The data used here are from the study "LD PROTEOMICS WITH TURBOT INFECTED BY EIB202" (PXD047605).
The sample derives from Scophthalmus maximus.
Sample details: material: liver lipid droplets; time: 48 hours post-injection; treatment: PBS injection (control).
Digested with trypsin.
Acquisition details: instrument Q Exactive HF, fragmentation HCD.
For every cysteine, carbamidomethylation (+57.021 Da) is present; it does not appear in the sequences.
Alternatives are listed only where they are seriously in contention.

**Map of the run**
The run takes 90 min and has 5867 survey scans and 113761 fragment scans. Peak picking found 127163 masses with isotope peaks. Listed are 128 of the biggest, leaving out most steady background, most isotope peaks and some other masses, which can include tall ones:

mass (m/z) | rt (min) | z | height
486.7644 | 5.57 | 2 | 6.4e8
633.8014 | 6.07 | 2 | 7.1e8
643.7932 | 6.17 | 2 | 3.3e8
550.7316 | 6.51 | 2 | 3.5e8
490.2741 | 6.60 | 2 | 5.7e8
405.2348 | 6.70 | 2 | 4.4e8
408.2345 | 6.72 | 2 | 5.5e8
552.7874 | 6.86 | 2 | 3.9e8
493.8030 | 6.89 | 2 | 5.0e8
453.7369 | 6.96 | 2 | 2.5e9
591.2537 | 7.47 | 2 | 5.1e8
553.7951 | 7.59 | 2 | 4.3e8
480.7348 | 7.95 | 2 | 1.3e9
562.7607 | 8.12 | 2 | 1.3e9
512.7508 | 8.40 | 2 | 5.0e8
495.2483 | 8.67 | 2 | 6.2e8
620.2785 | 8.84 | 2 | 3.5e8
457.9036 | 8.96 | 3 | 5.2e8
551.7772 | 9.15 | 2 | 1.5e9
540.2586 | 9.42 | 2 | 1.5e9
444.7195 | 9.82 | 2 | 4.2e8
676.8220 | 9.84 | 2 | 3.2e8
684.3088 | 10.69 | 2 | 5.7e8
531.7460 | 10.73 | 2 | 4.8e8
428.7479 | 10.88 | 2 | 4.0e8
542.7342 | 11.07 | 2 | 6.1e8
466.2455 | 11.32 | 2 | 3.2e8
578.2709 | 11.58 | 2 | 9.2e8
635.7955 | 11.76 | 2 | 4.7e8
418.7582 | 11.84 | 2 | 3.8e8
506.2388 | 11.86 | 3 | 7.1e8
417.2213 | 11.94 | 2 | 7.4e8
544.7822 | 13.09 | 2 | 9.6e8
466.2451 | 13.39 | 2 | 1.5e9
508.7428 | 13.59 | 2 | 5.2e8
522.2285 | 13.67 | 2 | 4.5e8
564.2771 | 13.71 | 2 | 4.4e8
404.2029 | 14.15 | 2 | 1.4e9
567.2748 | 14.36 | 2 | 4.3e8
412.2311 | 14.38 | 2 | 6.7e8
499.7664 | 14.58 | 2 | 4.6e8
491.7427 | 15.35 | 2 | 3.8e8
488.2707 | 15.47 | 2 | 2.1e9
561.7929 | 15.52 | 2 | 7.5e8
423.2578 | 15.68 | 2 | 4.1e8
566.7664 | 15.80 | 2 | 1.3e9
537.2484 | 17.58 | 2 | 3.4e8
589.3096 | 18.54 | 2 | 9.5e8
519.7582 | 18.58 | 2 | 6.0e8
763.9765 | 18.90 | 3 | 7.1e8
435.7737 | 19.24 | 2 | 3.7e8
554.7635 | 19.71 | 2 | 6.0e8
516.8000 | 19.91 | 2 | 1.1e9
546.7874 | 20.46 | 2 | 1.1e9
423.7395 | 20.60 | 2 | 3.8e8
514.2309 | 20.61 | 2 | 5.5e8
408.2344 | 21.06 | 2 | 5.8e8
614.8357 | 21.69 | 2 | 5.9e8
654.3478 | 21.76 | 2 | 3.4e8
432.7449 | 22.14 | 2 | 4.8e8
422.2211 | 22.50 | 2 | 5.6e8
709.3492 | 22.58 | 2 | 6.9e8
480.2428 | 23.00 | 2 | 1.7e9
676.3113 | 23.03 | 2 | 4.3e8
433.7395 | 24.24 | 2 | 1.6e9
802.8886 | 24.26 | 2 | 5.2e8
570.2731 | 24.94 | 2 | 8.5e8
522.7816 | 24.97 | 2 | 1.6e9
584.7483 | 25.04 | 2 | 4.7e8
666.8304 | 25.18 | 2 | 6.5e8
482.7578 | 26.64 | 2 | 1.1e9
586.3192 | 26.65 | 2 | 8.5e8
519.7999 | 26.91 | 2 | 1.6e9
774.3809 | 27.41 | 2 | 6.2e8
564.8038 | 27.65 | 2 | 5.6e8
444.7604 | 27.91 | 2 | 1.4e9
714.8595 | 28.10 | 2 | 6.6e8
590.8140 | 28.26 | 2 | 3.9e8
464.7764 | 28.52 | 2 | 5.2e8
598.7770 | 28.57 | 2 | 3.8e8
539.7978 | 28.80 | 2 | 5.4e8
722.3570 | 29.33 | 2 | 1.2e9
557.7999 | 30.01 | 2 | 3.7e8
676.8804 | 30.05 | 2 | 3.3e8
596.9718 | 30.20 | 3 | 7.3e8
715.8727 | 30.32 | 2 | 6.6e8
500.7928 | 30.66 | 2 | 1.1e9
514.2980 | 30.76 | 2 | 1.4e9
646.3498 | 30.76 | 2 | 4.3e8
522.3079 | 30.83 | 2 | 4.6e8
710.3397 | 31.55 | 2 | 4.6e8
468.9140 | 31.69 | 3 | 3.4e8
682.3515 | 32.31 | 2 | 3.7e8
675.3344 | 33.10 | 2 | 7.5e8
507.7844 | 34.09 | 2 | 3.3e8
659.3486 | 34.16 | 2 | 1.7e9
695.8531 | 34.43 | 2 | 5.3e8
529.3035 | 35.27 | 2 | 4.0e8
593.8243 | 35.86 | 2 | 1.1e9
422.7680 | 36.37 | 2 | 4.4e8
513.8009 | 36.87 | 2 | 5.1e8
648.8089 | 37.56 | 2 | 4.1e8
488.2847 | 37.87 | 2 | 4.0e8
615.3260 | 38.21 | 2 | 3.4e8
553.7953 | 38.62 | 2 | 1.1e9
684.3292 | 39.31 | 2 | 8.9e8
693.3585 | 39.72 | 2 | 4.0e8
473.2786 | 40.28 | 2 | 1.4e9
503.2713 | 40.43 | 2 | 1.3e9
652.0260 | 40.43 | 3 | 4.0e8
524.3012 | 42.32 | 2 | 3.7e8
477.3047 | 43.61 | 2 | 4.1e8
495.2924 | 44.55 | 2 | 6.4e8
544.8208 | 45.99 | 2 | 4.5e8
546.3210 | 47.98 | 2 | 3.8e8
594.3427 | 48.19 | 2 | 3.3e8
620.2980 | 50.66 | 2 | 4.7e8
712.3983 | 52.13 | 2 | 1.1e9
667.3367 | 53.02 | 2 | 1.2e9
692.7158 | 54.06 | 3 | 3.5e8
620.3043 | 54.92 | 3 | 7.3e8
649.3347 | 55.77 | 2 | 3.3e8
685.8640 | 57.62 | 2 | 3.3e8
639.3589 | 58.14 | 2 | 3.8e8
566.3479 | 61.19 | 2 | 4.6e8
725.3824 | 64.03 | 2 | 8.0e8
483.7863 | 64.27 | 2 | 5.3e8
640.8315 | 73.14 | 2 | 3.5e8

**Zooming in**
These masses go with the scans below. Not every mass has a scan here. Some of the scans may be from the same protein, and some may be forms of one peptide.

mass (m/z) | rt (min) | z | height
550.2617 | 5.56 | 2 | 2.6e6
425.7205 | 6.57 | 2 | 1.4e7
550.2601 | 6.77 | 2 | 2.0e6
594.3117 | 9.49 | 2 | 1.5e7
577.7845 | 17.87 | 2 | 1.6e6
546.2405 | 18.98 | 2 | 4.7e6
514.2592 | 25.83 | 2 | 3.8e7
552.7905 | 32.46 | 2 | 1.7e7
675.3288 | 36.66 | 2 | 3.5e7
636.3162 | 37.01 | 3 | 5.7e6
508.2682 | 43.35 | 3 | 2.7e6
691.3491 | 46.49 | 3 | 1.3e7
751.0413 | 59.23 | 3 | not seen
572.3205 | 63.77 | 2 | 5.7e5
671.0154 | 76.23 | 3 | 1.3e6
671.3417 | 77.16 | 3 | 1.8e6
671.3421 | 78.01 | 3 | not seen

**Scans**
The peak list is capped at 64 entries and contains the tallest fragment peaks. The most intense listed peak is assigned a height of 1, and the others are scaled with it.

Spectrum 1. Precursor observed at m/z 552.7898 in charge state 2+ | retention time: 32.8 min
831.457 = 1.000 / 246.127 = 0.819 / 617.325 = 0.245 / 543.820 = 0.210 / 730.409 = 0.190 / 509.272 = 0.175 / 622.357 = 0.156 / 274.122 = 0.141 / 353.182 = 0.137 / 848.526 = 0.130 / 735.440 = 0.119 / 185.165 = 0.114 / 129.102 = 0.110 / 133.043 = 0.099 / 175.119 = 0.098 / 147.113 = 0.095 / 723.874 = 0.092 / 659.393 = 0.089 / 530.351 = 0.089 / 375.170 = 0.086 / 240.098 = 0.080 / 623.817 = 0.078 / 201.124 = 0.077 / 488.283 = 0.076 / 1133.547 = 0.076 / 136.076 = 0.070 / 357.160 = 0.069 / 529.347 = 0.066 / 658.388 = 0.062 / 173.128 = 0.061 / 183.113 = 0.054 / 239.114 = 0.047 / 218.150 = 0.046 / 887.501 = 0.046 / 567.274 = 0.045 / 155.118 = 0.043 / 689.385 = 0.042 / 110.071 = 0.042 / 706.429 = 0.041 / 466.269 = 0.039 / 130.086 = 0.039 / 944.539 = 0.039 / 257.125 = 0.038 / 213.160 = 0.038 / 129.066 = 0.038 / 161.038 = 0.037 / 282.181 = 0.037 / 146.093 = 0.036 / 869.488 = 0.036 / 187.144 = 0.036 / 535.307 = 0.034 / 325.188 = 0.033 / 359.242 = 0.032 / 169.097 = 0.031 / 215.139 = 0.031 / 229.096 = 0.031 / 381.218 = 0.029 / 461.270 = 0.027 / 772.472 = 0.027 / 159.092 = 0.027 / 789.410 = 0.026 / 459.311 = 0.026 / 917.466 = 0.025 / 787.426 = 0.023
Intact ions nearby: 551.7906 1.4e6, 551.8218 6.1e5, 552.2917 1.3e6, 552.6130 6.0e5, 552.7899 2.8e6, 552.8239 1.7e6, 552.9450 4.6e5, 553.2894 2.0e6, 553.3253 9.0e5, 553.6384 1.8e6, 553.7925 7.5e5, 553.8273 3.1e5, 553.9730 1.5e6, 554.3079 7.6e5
Annotation: 133.04 is a1 | 175.12 is y1 | 187.14 is IT-CO internal | 215.14 is IT internal | 246.13 is a2 | 274.12 is b2 | 357.16 is b3-H2O | 359.24 is y3 | 375.17 is b3 | 488.28 is y4 | 617.33 is y5 | 730.41 is y6 | 831.46 is y7 | 944.54 is y8
Match: CITIEEAIR, 99%
Protein: Putative desmoplakin (SMAX5B_006357, A0A2U9BJ22)

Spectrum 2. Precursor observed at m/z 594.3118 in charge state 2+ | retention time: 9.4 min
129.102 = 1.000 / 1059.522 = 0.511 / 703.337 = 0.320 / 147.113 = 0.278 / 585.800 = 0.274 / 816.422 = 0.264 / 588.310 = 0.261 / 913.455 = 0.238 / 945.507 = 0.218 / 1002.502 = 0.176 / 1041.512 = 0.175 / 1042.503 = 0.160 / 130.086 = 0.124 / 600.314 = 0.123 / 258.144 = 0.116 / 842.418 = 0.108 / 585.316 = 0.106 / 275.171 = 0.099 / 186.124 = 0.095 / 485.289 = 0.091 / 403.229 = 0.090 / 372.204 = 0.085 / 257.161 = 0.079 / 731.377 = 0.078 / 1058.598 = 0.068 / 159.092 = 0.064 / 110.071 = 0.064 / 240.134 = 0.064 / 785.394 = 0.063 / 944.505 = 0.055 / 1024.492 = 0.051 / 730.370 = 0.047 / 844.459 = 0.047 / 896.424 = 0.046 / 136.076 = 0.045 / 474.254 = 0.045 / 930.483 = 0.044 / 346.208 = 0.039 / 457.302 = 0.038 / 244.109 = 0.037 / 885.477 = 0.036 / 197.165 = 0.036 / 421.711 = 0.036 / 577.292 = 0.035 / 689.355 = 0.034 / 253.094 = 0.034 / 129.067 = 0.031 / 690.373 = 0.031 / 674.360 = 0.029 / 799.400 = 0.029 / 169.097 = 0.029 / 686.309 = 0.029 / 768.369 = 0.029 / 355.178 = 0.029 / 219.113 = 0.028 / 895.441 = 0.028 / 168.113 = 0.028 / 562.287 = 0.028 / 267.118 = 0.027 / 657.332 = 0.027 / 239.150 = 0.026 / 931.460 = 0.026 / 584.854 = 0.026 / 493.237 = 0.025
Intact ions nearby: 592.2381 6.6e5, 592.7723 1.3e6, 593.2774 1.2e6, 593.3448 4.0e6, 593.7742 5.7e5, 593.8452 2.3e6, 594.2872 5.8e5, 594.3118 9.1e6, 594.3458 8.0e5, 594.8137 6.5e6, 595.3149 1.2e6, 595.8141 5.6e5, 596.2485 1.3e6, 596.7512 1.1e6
Annotation: 129.07 is GA internal | 129.10 is y1-H2O | 130.09 is y1-NH3 | 147.11 is y1 | 159.09 is imm(W) | 168.11 is b2-H2O | 169.10 is b2-NH3 | 186.12 is b2 | 244.11 is GW internal | 257.16 is y2-H2O | 258.14 is y2-NH3 | 275.17 is y2 | 346.21 is y3 | 355.18 is b3-NH3 | 372.20 is b3 | 403.23 is y4 | 421.71 is b8 2+ | 485.29 is b4 | 493.24 is y9-NH3 2+ | 585.80 is parent-NH3 2+ | 588.31 is y6 | 600.31 is b5 | 657.33 is b6 | 686.31 is y7-NH3 | 703.34 is y7 | 768.37 is b7-NH3 | 785.39 is b7 | 799.40 is y8-NH3 | 816.42 is y8 | 842.42 is b8 | 895.44 is b9-H2O | 896.42 is b9-NH3 | 913.46 is b9 | 1002.50 is y9 | 1024.49 is b10-NH3 | 1041.51 is b10 | 1042.50 is y10-NH3 | 1059.52 is y10
Match: KGWLDGQGAQK, 99%
Protein: Putative desmoplakin (SMAX5B_006357, A0A2U9BJ22)

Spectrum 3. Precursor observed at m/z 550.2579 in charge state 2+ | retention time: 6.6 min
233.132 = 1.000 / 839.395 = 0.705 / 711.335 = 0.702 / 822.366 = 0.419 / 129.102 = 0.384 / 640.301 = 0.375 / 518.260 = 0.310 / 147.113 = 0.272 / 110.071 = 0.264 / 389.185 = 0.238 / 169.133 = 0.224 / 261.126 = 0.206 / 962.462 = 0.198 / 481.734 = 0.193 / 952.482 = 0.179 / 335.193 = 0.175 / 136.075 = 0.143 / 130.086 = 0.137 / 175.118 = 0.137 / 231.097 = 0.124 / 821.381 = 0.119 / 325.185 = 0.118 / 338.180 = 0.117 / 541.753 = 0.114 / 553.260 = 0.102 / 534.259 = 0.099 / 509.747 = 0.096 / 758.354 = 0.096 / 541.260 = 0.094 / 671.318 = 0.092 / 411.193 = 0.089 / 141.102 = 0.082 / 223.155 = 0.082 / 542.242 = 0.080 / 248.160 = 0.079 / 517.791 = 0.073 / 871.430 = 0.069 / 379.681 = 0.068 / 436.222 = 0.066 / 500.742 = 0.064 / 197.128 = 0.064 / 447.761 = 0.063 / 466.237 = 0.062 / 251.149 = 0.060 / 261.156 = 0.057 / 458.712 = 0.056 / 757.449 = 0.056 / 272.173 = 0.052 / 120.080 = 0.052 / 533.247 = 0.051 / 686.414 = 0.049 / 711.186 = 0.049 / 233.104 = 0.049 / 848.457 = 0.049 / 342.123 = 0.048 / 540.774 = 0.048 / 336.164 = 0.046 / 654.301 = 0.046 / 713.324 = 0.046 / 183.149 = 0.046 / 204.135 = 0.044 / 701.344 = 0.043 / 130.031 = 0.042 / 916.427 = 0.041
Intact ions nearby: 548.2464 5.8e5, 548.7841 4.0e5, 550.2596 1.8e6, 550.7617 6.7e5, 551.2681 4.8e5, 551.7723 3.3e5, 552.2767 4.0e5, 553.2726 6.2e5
Annotation: 129.10 is y1-H2O | 130.09 is y1-NH3 | 147.11 is y1 | 197.13 is b2-CH4SO | 233.13 is a2 | 248.16 is y2 | 261.13 is b2 | 325.19 is b3-CH4SO | 335.19 is y3 | 389.19 is b3 | 411.19 is y8-H2O 2+ | 466.24 is y4 | 518.26 is parent-CH4SO 2+ | 541.26 is parent-H2O 2+ | 541.75 is parent-NH3 2+ | 553.26 is y5 | 640.30 is y6 | 711.34 is y7 | 821.38 is y8-H2O | 822.37 is y8-NH3 | 839.40 is y8 | 952.48 is y9
Match: M(+15.99)LQASSMSTK, 99%
Protein: Putative desmoplakin (SMAX5B_006357, A0A2U9BJ22)

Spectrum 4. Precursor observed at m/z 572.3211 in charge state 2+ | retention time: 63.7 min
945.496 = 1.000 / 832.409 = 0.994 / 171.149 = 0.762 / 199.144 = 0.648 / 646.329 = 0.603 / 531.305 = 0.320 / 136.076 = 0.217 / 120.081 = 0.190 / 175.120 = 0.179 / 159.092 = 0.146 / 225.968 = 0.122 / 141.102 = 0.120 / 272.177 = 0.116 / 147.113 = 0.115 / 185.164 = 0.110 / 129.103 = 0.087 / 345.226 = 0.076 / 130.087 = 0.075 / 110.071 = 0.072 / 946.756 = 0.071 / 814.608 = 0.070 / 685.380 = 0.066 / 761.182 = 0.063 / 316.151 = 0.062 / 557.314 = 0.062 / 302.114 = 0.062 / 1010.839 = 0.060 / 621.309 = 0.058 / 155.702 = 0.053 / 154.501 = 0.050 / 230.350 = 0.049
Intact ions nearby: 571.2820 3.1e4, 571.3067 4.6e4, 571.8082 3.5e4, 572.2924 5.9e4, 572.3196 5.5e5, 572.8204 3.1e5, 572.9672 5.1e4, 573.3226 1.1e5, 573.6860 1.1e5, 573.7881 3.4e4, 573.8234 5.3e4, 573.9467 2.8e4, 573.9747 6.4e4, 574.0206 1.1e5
Annotation: 159.09 is imm(W) | 171.15 is a2 | 175.12 is y1 | 199.14 is b2 | 302.11 is WD internal | 345.23 is y3 | 531.31 is y4 | 646.33 is y5 | 832.41 is y6 | 945.50 is y7
Match: VVIWDWAVR, 99%
Protein: Putative DDB1-and CUL4-associated factor 8 (SMAX5B_006358, A0A2U9BI84)

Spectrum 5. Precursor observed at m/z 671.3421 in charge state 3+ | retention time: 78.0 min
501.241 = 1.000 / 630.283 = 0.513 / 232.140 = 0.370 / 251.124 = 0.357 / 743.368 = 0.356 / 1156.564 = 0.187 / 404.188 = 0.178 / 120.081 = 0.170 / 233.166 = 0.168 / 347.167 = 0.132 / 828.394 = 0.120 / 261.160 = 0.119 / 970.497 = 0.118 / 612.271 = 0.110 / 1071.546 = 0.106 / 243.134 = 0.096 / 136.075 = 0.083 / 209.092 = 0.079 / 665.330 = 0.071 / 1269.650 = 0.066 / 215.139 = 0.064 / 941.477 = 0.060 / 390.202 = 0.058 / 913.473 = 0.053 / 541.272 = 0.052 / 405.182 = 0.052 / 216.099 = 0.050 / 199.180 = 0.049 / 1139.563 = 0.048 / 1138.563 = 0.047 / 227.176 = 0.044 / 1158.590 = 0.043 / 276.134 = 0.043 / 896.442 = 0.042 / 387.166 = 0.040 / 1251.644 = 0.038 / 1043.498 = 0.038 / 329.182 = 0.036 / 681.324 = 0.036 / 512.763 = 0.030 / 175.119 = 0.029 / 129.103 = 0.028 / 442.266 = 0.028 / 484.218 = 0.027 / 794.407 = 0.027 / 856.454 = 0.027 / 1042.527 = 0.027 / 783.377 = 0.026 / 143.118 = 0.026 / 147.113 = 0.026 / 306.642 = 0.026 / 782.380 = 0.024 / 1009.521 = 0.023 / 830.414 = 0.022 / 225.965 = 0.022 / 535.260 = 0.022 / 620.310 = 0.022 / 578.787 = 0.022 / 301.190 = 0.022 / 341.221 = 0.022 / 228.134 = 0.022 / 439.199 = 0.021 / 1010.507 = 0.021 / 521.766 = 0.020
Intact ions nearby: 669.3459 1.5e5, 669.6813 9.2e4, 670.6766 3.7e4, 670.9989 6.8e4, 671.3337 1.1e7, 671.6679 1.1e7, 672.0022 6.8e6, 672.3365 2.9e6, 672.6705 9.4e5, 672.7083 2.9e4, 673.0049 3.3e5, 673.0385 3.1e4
Annotation: 120.08 is imm(F) | 136.08 is imm(Y) | 175.12 is y1 | 199.18 is LI-CO internal | 215.14 is LT internal | 216.10 is TGG internal | 227.18 is LI internal | 228.13 is GGL internal | 232.14 is y2 | 233.17 is a2 | 243.13 is LE internal | 251.12 is y5 2+ | 261.16 is b2 | 276.13 is FQ internal | 306.64 is y6-H2O 2+ | 329.18 is LTGG internal | 341.22 is GGLI internal | 347.17 is y3 | 387.17 is y4-NH3 | 390.20 is b3 | 404.19 is y4 | 439.20 is FQY internal | 484.22 is y5-NH3 | 501.24 is y5 | 612.27 is y6-H2O | 630.28 is y6 | 665.33 is b5 | 743.37 is y7 | 828.39 is b6 | 856.45 is y8 | 896.44 is y9-NH3 | 913.47 is y9 | 941.48 is b7 | 970.50 is y10 | 1042.53 is b8 | 1071.55 is y11 | 1138.56 is b10-H2O | 1139.56 is b10-H2O M+1 | 1156.56 is b10 | 1251.64 is b11-H2O | 1269.65 is b11
Match: FLEFQYLTGGLIEPGN(+0.98)GR, 99%
Protein: Putative desmoplakin (SMAX5B_006357, A0A2U9BJ22)

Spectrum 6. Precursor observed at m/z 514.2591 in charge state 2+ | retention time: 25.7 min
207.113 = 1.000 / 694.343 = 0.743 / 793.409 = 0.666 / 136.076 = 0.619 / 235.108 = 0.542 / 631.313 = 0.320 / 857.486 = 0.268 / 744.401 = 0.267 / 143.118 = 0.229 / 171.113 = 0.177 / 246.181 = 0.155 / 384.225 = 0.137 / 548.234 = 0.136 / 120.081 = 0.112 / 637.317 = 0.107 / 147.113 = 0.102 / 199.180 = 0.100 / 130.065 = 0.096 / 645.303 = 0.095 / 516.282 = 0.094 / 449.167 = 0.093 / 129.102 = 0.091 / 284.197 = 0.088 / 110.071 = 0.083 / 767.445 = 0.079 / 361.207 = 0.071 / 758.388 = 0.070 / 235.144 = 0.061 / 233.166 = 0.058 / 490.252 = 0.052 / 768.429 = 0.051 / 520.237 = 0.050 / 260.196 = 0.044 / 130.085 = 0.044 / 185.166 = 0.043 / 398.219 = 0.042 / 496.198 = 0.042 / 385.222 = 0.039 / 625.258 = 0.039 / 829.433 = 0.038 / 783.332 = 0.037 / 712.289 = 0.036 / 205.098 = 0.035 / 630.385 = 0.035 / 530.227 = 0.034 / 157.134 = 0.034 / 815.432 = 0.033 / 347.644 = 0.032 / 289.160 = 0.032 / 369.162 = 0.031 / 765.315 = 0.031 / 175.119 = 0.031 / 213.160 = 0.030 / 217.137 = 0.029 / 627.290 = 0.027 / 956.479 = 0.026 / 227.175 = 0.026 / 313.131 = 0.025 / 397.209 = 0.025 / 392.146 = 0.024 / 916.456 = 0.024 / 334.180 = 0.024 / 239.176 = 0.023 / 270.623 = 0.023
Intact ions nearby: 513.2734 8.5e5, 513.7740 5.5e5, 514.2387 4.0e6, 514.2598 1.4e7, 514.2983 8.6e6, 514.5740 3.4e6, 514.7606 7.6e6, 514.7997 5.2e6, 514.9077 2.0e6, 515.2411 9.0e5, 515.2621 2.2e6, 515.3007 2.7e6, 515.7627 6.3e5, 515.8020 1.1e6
Annotation: 120.08 is imm(F) | 129.10 is y1-H2O | 130.09 is y1-NH3 | 136.08 is imm(Y) | 147.11 is y1 | 205.10 is GF internal | 207.11 is a2 | 235.11 is b2 | 246.18 is y2 | 334.18 is b3 | 361.21 is y3 | 392.15 is FED internal | 397.21 is y7 2+ | 449.17 is GFED internal | 490.25 is y4 | 637.32 is y5 | 694.34 is y6 | 793.41 is y7 | 956.48 is y8
Match: AYVGFEDVK, 99%
Protein: Putative desmoplakin (SMAX5B_006357, A0A2U9BJ22)

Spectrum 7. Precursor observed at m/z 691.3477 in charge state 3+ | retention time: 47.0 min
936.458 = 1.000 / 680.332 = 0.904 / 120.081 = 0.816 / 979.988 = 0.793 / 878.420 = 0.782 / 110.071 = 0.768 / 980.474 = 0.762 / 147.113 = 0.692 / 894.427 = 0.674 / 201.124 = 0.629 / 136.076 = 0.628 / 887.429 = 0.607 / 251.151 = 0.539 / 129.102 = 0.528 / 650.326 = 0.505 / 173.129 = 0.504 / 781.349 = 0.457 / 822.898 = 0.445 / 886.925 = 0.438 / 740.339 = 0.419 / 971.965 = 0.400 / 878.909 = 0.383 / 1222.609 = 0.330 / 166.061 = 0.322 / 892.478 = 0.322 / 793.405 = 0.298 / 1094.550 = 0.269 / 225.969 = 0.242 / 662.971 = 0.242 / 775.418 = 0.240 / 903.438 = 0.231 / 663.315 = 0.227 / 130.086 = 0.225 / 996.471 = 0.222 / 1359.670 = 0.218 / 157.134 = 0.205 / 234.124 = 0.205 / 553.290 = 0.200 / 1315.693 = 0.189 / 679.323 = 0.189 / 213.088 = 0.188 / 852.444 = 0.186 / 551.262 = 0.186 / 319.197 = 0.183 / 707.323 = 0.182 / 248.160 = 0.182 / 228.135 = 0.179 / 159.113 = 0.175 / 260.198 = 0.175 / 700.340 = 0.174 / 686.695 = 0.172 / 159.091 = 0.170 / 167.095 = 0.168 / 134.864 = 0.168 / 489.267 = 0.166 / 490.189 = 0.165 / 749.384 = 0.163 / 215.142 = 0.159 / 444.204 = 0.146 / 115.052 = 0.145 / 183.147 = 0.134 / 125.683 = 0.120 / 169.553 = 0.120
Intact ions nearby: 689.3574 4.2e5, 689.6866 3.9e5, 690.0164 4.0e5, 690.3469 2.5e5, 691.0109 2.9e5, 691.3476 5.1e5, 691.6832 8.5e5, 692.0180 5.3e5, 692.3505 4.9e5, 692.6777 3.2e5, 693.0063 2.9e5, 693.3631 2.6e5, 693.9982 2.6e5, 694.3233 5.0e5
Annotation: 110.07 is imm(H) | 129.10 is y1-H2O | 130.09 is y1-NH3 | 147.11 is y1 | 173.13 is a2 | 201.12 is b2 | 228.14 is VQ internal | 248.16 is y2 | 319.20 is y3 | 680.33 is y12 2+ | 781.35 is y7 | 822.90 is y15 2+ | 878.42 is y16-NH3 2+ | 886.93 is y16 2+ | 887.43 is y16 2+ M+1 | 894.43 is y8 | 936.46 is y17 2+ | 979.99 is y18 2+ | 1094.55 is y10 | 1222.61 is y11 | 1359.67 is y12
Match: LSVQDAVHQSIIDESMATK, 99%
Protein: Putative desmoplakin (SMAX5B_006357, A0A2U9BJ22)

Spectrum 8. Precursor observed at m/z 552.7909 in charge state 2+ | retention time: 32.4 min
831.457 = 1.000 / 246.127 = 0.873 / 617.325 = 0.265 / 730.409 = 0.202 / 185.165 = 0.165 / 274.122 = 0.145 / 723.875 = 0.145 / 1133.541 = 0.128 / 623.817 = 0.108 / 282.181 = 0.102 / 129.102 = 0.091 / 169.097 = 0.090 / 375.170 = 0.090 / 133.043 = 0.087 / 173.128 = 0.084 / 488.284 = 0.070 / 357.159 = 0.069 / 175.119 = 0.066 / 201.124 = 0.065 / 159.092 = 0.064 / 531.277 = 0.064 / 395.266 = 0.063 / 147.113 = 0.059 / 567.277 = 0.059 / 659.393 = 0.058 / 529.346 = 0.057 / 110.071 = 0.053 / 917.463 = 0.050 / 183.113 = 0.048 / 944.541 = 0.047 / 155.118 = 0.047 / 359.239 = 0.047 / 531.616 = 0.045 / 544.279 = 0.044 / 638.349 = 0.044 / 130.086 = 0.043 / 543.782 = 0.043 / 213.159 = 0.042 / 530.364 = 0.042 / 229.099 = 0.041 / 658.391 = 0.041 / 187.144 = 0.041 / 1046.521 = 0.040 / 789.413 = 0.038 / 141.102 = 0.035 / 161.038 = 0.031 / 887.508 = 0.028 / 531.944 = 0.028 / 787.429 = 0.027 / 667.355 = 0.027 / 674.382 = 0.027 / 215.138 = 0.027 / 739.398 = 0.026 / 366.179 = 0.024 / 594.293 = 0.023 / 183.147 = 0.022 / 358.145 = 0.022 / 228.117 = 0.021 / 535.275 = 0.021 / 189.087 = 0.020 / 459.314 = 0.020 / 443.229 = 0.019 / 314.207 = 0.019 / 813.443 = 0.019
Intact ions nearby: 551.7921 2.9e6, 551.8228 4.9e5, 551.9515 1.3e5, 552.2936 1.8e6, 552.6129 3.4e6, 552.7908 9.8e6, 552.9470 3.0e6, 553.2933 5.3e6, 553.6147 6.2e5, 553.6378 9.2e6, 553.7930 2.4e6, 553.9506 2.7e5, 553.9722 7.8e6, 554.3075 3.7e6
Same precursor as scan 1 and at about the same time. Recurring here: scan 1's b3, y1, y3, y4, y5, y6, y7 and y8.
Annotation: 133.04 is a1 | 175.12 is y1 | 187.14 is IT-CO internal | 215.14 is IT internal | 246.13 is a2 | 274.12 is b2 | 357.16 is b3-H2O | 359.24 is y3 | 375.17 is b3 | 488.28 is y4 | 543.78 is parent-H2O 2+ | 544.28 is parent-NH3 2+ | 617.33 is y5 | 730.41 is y6 | 813.44 is y7-H2O | 831.46 is y7 | 944.54 is y8
Match: CITIEEAIR, 99%
Protein: Putative desmoplakin (SMAX5B_006357, A0A2U9BJ22)
Apparently also in the isolation window: LVSILSEQDEELRK [z=3] - 147.11 is y1 | 213.16 is b2 | 674.38 is y5 | 789.41 is y6 | 917.46 is y7 | 1133.54 is y9

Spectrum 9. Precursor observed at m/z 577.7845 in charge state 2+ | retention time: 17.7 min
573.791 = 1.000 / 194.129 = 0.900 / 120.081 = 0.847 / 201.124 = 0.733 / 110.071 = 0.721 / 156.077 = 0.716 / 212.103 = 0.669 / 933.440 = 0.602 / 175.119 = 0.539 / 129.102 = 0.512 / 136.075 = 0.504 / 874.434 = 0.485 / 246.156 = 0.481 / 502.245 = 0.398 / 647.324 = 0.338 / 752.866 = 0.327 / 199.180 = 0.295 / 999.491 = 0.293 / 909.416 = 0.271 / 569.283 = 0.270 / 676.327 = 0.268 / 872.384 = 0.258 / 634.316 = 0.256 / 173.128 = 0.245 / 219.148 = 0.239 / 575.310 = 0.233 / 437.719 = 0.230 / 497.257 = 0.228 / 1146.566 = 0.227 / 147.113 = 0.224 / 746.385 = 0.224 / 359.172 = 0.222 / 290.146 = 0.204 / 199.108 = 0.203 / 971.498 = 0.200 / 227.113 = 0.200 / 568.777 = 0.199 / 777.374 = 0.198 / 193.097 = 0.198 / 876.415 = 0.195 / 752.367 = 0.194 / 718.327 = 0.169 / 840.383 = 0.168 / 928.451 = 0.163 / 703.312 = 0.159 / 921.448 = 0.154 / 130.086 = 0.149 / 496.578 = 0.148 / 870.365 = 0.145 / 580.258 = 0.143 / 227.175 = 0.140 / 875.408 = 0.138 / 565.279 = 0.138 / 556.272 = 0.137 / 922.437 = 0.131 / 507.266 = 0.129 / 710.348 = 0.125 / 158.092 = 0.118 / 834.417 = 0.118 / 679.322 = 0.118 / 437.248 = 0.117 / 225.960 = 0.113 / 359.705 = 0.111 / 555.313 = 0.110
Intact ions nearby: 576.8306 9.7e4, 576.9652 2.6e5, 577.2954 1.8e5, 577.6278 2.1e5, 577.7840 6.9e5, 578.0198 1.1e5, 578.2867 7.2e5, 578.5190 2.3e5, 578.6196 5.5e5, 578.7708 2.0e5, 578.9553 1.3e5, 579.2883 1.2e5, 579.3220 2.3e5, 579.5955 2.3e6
Annotation: -
Match: no peptide assigned

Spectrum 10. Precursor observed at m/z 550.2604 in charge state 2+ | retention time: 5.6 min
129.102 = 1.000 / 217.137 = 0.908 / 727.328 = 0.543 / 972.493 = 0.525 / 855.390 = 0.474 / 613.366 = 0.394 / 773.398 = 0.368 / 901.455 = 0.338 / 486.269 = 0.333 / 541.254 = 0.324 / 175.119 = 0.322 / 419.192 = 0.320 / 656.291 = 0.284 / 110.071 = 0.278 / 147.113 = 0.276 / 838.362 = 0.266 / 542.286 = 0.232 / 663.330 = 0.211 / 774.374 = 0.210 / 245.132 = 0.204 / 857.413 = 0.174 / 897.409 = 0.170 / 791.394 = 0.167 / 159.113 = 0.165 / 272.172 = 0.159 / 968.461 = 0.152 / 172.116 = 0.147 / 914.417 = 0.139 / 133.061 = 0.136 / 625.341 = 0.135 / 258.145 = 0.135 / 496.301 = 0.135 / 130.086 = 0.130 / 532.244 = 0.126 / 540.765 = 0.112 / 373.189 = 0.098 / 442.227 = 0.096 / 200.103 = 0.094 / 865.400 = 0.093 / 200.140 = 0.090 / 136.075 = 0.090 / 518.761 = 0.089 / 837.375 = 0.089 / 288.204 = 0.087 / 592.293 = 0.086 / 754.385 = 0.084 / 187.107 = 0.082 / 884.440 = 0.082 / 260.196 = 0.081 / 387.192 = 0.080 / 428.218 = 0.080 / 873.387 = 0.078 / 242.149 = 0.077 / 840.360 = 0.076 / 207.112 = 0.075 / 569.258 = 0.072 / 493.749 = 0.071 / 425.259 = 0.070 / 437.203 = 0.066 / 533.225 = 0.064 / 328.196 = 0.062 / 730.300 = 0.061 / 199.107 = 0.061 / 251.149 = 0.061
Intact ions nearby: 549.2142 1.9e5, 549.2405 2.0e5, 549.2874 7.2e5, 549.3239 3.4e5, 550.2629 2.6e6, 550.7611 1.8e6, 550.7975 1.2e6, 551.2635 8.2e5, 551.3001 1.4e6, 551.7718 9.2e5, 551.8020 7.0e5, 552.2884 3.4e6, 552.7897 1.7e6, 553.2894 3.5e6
Annotation: 129.10 is y1-H2O | 130.09 is y1-NH3 | 147.11 is y1 | 217.14 is a2 | 245.13 is b2 | 373.19 is b3 | 419.19 is y8-H2O 2+ | 541.25 is parent-H2O 2+ | 569.26 is y5 | 592.29 is y6-CH4SO | 656.29 is y6 | 663.33 is y7-CH4SO | 727.33 is y7 | 791.39 is y8-CH4SO | 837.38 is y8-H2O | 838.36 is y8-NH3 | 855.39 is y8
Match: MLQASSM(+15.99)STK, 99%
Protein: Putative desmoplakin (SMAX5B_006357, A0A2U9BJ22)
Apparently also in the isolation window: KAQCPIVER [z=2] - 175.12 is y1 | 200.14 is b2 | 328.20 is b3 | 613.37 is y5 | 773.40 is y6 | 901.46 is y7 | 972.49 is y8

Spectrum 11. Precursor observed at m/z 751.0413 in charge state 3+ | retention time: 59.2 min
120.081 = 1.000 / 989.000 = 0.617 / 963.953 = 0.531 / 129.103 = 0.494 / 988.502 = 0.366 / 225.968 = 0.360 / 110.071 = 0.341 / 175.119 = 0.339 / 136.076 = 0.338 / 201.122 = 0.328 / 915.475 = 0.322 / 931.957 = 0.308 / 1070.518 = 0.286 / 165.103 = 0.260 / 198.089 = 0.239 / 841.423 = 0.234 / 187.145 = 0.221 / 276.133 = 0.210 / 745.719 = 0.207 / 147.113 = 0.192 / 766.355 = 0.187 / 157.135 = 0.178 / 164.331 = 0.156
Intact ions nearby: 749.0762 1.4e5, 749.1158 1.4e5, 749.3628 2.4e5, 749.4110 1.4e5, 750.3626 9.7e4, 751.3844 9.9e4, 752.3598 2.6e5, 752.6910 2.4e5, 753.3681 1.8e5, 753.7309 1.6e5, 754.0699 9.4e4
Annotation: -
Match: unidentified

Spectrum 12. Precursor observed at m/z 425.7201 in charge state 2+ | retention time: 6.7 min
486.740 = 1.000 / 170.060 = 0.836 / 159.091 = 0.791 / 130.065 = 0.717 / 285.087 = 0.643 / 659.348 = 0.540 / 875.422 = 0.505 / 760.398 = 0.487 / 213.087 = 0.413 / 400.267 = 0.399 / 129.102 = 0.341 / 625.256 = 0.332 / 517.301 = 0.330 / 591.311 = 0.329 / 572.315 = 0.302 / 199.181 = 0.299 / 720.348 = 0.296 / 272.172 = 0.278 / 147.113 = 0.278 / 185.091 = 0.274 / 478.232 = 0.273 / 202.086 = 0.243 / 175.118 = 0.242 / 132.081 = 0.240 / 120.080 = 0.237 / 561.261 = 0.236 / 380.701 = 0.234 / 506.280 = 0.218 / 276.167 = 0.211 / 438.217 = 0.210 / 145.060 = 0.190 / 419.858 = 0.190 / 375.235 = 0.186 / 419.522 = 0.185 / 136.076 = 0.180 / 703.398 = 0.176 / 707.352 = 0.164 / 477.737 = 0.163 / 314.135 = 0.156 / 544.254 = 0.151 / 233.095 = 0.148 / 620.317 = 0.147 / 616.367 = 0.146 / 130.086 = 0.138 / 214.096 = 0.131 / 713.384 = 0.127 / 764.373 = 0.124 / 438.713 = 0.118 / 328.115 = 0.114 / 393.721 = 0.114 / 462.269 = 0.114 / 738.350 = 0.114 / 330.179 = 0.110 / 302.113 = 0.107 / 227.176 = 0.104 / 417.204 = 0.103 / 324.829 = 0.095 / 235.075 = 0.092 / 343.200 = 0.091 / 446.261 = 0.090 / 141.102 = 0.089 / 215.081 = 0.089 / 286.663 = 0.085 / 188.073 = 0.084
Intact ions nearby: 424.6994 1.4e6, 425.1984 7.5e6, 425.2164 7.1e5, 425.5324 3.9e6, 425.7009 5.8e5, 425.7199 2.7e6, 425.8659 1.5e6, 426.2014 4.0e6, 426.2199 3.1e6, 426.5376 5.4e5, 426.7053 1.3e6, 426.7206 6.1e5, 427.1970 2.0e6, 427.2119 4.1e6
Annotation: 129.10 is y1-H2O | 130.09 is y1-NH3 | 147.11 is y1 | 235.08 is b2 | 343.20 is y7-H2O 2+ | 393.72 is parent-CH4SO 2+ | 417.20 is parent-NH3 2+ | 446.26 is y4 | 517.30 is y5 | 616.37 is y6 | 703.40 is y7
Match: M(+15.99)SVAEAVK, 90%
Protein: Putative desmoplakin (SMAX5B_006357, A0A2U9BJ22)
Apparently also in the isolation window: WDPDTSGDKPR [z=3] - 175.12 is y1 | 272.17 is y2 | 302.11 is b2 | 400.27 is y3 | 572.32 is y5 | 659.35 is y6 | 760.40 is y7 | 875.42 is y8

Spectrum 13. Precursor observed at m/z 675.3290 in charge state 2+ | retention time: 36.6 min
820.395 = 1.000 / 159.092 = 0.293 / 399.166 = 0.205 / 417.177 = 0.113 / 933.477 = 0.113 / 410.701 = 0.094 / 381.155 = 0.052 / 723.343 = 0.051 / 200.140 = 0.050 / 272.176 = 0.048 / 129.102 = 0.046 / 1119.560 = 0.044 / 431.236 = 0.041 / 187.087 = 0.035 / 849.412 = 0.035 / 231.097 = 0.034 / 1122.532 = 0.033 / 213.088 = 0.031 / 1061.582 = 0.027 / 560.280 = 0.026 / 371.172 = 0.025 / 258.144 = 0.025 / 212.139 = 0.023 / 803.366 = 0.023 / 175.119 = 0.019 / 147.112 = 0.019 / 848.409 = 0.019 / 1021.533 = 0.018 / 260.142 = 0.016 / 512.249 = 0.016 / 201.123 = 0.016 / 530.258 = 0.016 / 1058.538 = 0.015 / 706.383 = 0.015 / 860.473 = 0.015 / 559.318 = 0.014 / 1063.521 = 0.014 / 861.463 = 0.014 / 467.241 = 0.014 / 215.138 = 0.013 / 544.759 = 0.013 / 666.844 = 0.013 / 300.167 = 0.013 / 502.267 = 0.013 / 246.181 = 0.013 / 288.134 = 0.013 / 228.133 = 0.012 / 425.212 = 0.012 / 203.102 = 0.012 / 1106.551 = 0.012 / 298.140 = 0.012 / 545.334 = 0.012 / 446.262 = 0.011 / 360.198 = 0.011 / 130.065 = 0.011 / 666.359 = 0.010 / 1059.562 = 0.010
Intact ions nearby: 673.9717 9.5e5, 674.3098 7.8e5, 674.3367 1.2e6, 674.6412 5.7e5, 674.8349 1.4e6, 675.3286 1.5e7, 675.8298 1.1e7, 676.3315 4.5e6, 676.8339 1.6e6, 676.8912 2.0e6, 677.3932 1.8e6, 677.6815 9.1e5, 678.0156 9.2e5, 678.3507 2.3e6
Annotation: 159.09 is imm(W) | 175.12 is y1 | 203.10 is a2 | 213.09 is b2-H2O | 231.10 is b2 | 260.14 is TW-CO internal | 288.13 is TW internal | 360.20 is y3 | 399.17 is b3-H2O | 410.70 is y7 2+ | 417.18 is b3 | 431.24 is y4 | 467.24 is y8 2+ | 502.27 is a4 | 512.25 is b4-H2O | 530.26 is b4 | 560.28 is y5 | 723.34 is y6 | 803.37 is y7-NH3 | 820.40 is y7 | 933.48 is y8 | 1119.56 is y9
Match: ETWLPYEAGQR, 99%
Protein: Putative desmoplakin (SMAX5B_006357, A0A2U9BJ22)

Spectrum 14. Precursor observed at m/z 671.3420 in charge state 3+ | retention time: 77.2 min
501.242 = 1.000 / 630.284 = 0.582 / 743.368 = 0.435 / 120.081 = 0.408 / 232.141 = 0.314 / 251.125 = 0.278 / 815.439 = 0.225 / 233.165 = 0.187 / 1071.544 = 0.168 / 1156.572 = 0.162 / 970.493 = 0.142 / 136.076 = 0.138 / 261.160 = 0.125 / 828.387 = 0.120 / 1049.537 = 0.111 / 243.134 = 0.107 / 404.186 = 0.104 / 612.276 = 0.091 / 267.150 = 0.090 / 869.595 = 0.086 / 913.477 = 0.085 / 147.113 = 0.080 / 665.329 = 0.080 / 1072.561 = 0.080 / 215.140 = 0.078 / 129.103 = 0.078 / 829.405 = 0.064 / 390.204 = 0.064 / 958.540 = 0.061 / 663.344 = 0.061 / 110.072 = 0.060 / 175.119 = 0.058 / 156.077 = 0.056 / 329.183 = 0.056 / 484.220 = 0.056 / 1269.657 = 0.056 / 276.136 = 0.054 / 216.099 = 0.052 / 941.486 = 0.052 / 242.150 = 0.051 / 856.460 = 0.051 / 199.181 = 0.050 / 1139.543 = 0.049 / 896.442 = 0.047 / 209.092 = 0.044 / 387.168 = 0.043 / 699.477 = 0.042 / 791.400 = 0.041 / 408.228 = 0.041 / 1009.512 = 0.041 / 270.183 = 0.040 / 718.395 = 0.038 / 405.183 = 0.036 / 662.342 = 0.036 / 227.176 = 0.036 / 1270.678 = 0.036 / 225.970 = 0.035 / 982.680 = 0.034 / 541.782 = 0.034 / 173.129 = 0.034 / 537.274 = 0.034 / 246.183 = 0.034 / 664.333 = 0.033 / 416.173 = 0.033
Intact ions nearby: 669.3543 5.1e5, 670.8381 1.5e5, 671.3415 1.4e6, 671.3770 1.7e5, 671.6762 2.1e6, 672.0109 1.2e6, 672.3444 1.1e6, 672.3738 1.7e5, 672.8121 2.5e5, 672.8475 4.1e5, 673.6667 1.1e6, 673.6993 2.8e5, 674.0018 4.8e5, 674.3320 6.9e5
The same precursor as scan 5. Shared peaks include that scan's y5, y5 2+, y6, y7, y8, y9, y10 and y11.
Annotation: 120.08 is imm(F) | 136.08 is imm(Y) | 175.12 is y1 | 199.18 is LI-CO internal | 215.14 is LT internal | 216.10 is TGG internal | 227.18 is LI internal | 232.14 is y2 | 233.17 is a2 | 243.13 is LE internal | 251.13 is y5 2+ | 261.16 is b2 | 276.14 is FQ internal | 329.18 is LTGG internal | 387.17 is y4-NH3 | 390.20 is b3 | 404.19 is y4 | 484.22 is y5-NH3 | 501.24 is y5 | 537.27 is b4 | 612.28 is y6-H2O | 630.28 is y6 | 665.33 is b5 | 743.37 is y7 | 828.39 is b6 | 856.46 is y8 | 896.44 is y9-NH3 | 913.48 is y9 | 941.49 is b7 | 970.49 is y10 | 1071.54 is y11 | 1139.54 is b10-NH3 | 1156.57 is b10 | 1269.66 is b11
Match: FLEFQYLTGGLIEPGN(+0.98)GR, 98%
Protein: Putative desmoplakin (SMAX5B_006357, A0A2U9BJ22)

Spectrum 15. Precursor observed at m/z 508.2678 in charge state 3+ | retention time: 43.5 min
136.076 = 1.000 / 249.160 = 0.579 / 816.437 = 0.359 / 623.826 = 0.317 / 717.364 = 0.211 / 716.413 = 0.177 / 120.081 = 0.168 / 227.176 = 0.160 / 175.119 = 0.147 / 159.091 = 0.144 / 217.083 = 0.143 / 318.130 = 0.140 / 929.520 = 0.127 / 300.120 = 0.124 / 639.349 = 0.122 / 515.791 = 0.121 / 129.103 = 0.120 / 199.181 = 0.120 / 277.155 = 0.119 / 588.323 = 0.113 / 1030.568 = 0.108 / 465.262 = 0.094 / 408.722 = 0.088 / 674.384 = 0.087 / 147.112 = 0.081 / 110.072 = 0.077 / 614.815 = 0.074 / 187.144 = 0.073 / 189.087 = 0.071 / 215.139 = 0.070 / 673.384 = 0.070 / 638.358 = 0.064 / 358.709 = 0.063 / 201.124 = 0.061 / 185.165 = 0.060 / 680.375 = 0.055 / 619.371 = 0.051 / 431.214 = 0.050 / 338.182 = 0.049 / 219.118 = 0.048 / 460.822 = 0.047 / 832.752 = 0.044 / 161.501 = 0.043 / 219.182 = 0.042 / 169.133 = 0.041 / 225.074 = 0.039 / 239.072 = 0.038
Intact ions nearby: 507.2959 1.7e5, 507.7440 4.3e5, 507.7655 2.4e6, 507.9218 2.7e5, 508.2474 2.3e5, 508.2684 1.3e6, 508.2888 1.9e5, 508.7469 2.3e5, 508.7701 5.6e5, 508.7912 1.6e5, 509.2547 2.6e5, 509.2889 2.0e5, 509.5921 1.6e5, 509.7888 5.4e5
Annotation: 110.07 is imm(H) | 136.08 is imm(Y) | 175.12 is y1 | 187.14 is TI-CO internal | 189.09 is SE-CO internal | 201.12 is LS internal | 215.14 is TI internal | 217.08 is SE internal | 249.16 is a2 | 277.16 is b2 | 300.12 is SET-H2O internal | 318.13 is SET internal | 338.18 is y2 | 408.72 is y6 2+ | 431.21 is LSET internal | 465.26 is y7 2+ | 515.79 is y8 2+ | 588.32 is y4 | 614.82 is y10-H2O 2+ | 623.83 is y10 2+ | 717.36 is y5 | 816.44 is y6 | 929.52 is y7 | 1030.57 is y8
Match: YLSETIVEHLYR, 99%
Protein: RING-type E3 ubiquitin transferase (rmnd5b, A0A8D3A646)

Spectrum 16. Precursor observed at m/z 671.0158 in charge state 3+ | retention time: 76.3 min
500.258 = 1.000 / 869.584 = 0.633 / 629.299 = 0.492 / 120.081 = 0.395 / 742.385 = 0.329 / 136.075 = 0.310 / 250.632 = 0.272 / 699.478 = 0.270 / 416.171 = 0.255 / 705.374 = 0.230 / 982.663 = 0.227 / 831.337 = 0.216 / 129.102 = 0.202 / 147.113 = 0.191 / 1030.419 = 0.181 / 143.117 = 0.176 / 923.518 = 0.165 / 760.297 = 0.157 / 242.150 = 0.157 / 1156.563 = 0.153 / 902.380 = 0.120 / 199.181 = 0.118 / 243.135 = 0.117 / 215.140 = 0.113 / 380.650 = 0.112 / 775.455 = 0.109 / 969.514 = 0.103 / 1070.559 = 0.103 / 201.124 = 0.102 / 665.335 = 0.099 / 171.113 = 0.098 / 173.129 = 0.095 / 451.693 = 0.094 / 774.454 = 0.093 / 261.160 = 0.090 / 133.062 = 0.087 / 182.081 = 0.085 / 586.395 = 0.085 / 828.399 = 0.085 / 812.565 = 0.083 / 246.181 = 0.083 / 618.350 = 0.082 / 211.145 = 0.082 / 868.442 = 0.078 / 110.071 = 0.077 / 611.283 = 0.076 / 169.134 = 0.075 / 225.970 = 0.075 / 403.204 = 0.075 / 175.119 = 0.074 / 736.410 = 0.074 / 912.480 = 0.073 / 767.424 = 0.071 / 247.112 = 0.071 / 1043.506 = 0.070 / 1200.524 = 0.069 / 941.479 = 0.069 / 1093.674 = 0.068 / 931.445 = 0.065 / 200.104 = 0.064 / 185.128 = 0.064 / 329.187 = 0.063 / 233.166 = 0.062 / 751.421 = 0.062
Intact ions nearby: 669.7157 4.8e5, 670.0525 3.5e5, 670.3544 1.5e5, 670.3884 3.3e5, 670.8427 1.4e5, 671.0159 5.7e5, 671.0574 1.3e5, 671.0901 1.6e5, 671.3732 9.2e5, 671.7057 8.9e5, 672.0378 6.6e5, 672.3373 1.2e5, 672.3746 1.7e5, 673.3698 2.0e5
Against scan 14, the neutral mass is about 0.98 Da lighter. Recurring here: scan 14's b2, b5, b6, b7, b10 and y1. Shifted by that mass, divided by the ion's charge: that scan's y4 to 403.20, y5 to 500.26, y5 2+ to 250.63, y6 to 629.30, y7 to 742.39.
Annotation: 120.08 is imm(F) | 136.08 is imm(Y) | 175.12 is y1 | 233.17 is a2 | 250.63 is y5 2+ | 261.16 is b2 | 403.20 is y4 | 500.26 is y5 | 611.28 is y6-H2O | 629.30 is y6 | 665.34 is b5 | 742.39 is y7 | 828.40 is b6 | 912.48 is y9 | 941.48 is b7 | 969.51 is y10 | 1070.56 is y11 | 1156.56 is b10
Match: FLEFQYLTGGLIEPGNGR, 99%
Protein: Putative desmoplakin (SMAX5B_006357, A0A2U9BJ22)
Apparently also in the isolation window: LQDDCQAAQLGILQLVVK [z=3] - 147.11 is y1 | 242.15 is b2 | 246.18 is y2 | 586.40 is y5 | 699.48 is y6 | 760.30 is b6 | 812.57 is y7 | 869.58 is y8 | 982.66 is y9 | 1030.42 is b9 | 1200.52 is b11

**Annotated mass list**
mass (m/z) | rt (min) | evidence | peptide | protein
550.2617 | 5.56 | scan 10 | MLQASSM(+15.99)STK | Putative desmoplakin (A0A2U9BJ22)
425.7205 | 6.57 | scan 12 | M(+15.99)SVAEAVK | Putative desmoplakin (A0A2U9BJ22)
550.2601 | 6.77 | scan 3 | M(+15.99)LQASSMSTK | Putative desmoplakin (A0A2U9BJ22)
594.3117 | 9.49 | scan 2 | KGWLDGQGAQK | Putative desmoplakin (A0A2U9BJ22)
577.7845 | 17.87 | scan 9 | not assigned | -
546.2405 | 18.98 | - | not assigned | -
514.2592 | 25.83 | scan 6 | AYVGFEDVK | Putative desmoplakin (A0A2U9BJ22)
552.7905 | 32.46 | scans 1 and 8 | CITIEEAIR | Putative desmoplakin (A0A2U9BJ22)
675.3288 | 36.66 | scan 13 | ETWLPYEAGQR | Putative desmoplakin (A0A2U9BJ22)
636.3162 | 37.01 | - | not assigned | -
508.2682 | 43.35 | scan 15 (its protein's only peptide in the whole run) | YLSETIVEHLYR | rmnd5b (rests on one peptide)
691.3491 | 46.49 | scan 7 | LSVQDAVHQSIIDESMATK | Putative desmoplakin (A0A2U9BJ22)
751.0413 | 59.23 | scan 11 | not assigned | -
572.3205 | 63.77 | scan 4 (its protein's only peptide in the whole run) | VVIWDWAVR | Putative DDB1-and CUL4-associated factor 8 (A0A2U9BI84) (rests on one peptide)
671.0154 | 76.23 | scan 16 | FLEFQYLTGGLIEPGNGR | Putative desmoplakin (A0A2U9BJ22)
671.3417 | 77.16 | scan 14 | FLEFQYLTGGLIEPGN(+0.98)GR | Putative desmoplakin (A0A2U9BJ22)
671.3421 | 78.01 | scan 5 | FLEFQYLTGGLIEPGN(+0.98)GR | Putative desmoplakin (A0A2U9BJ22)

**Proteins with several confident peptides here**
- Scans 1, 2, 3, 5, 6, 7, 8, 10, 12, 13, 14 and 16: 8 peptides of Putative desmoplakin (SMAX5B_006357, A0A2U9BJ22). These scans cover residues 2470-2488, 2495-2503, 2508-2564 and 2603-2612 of its 2662 residues.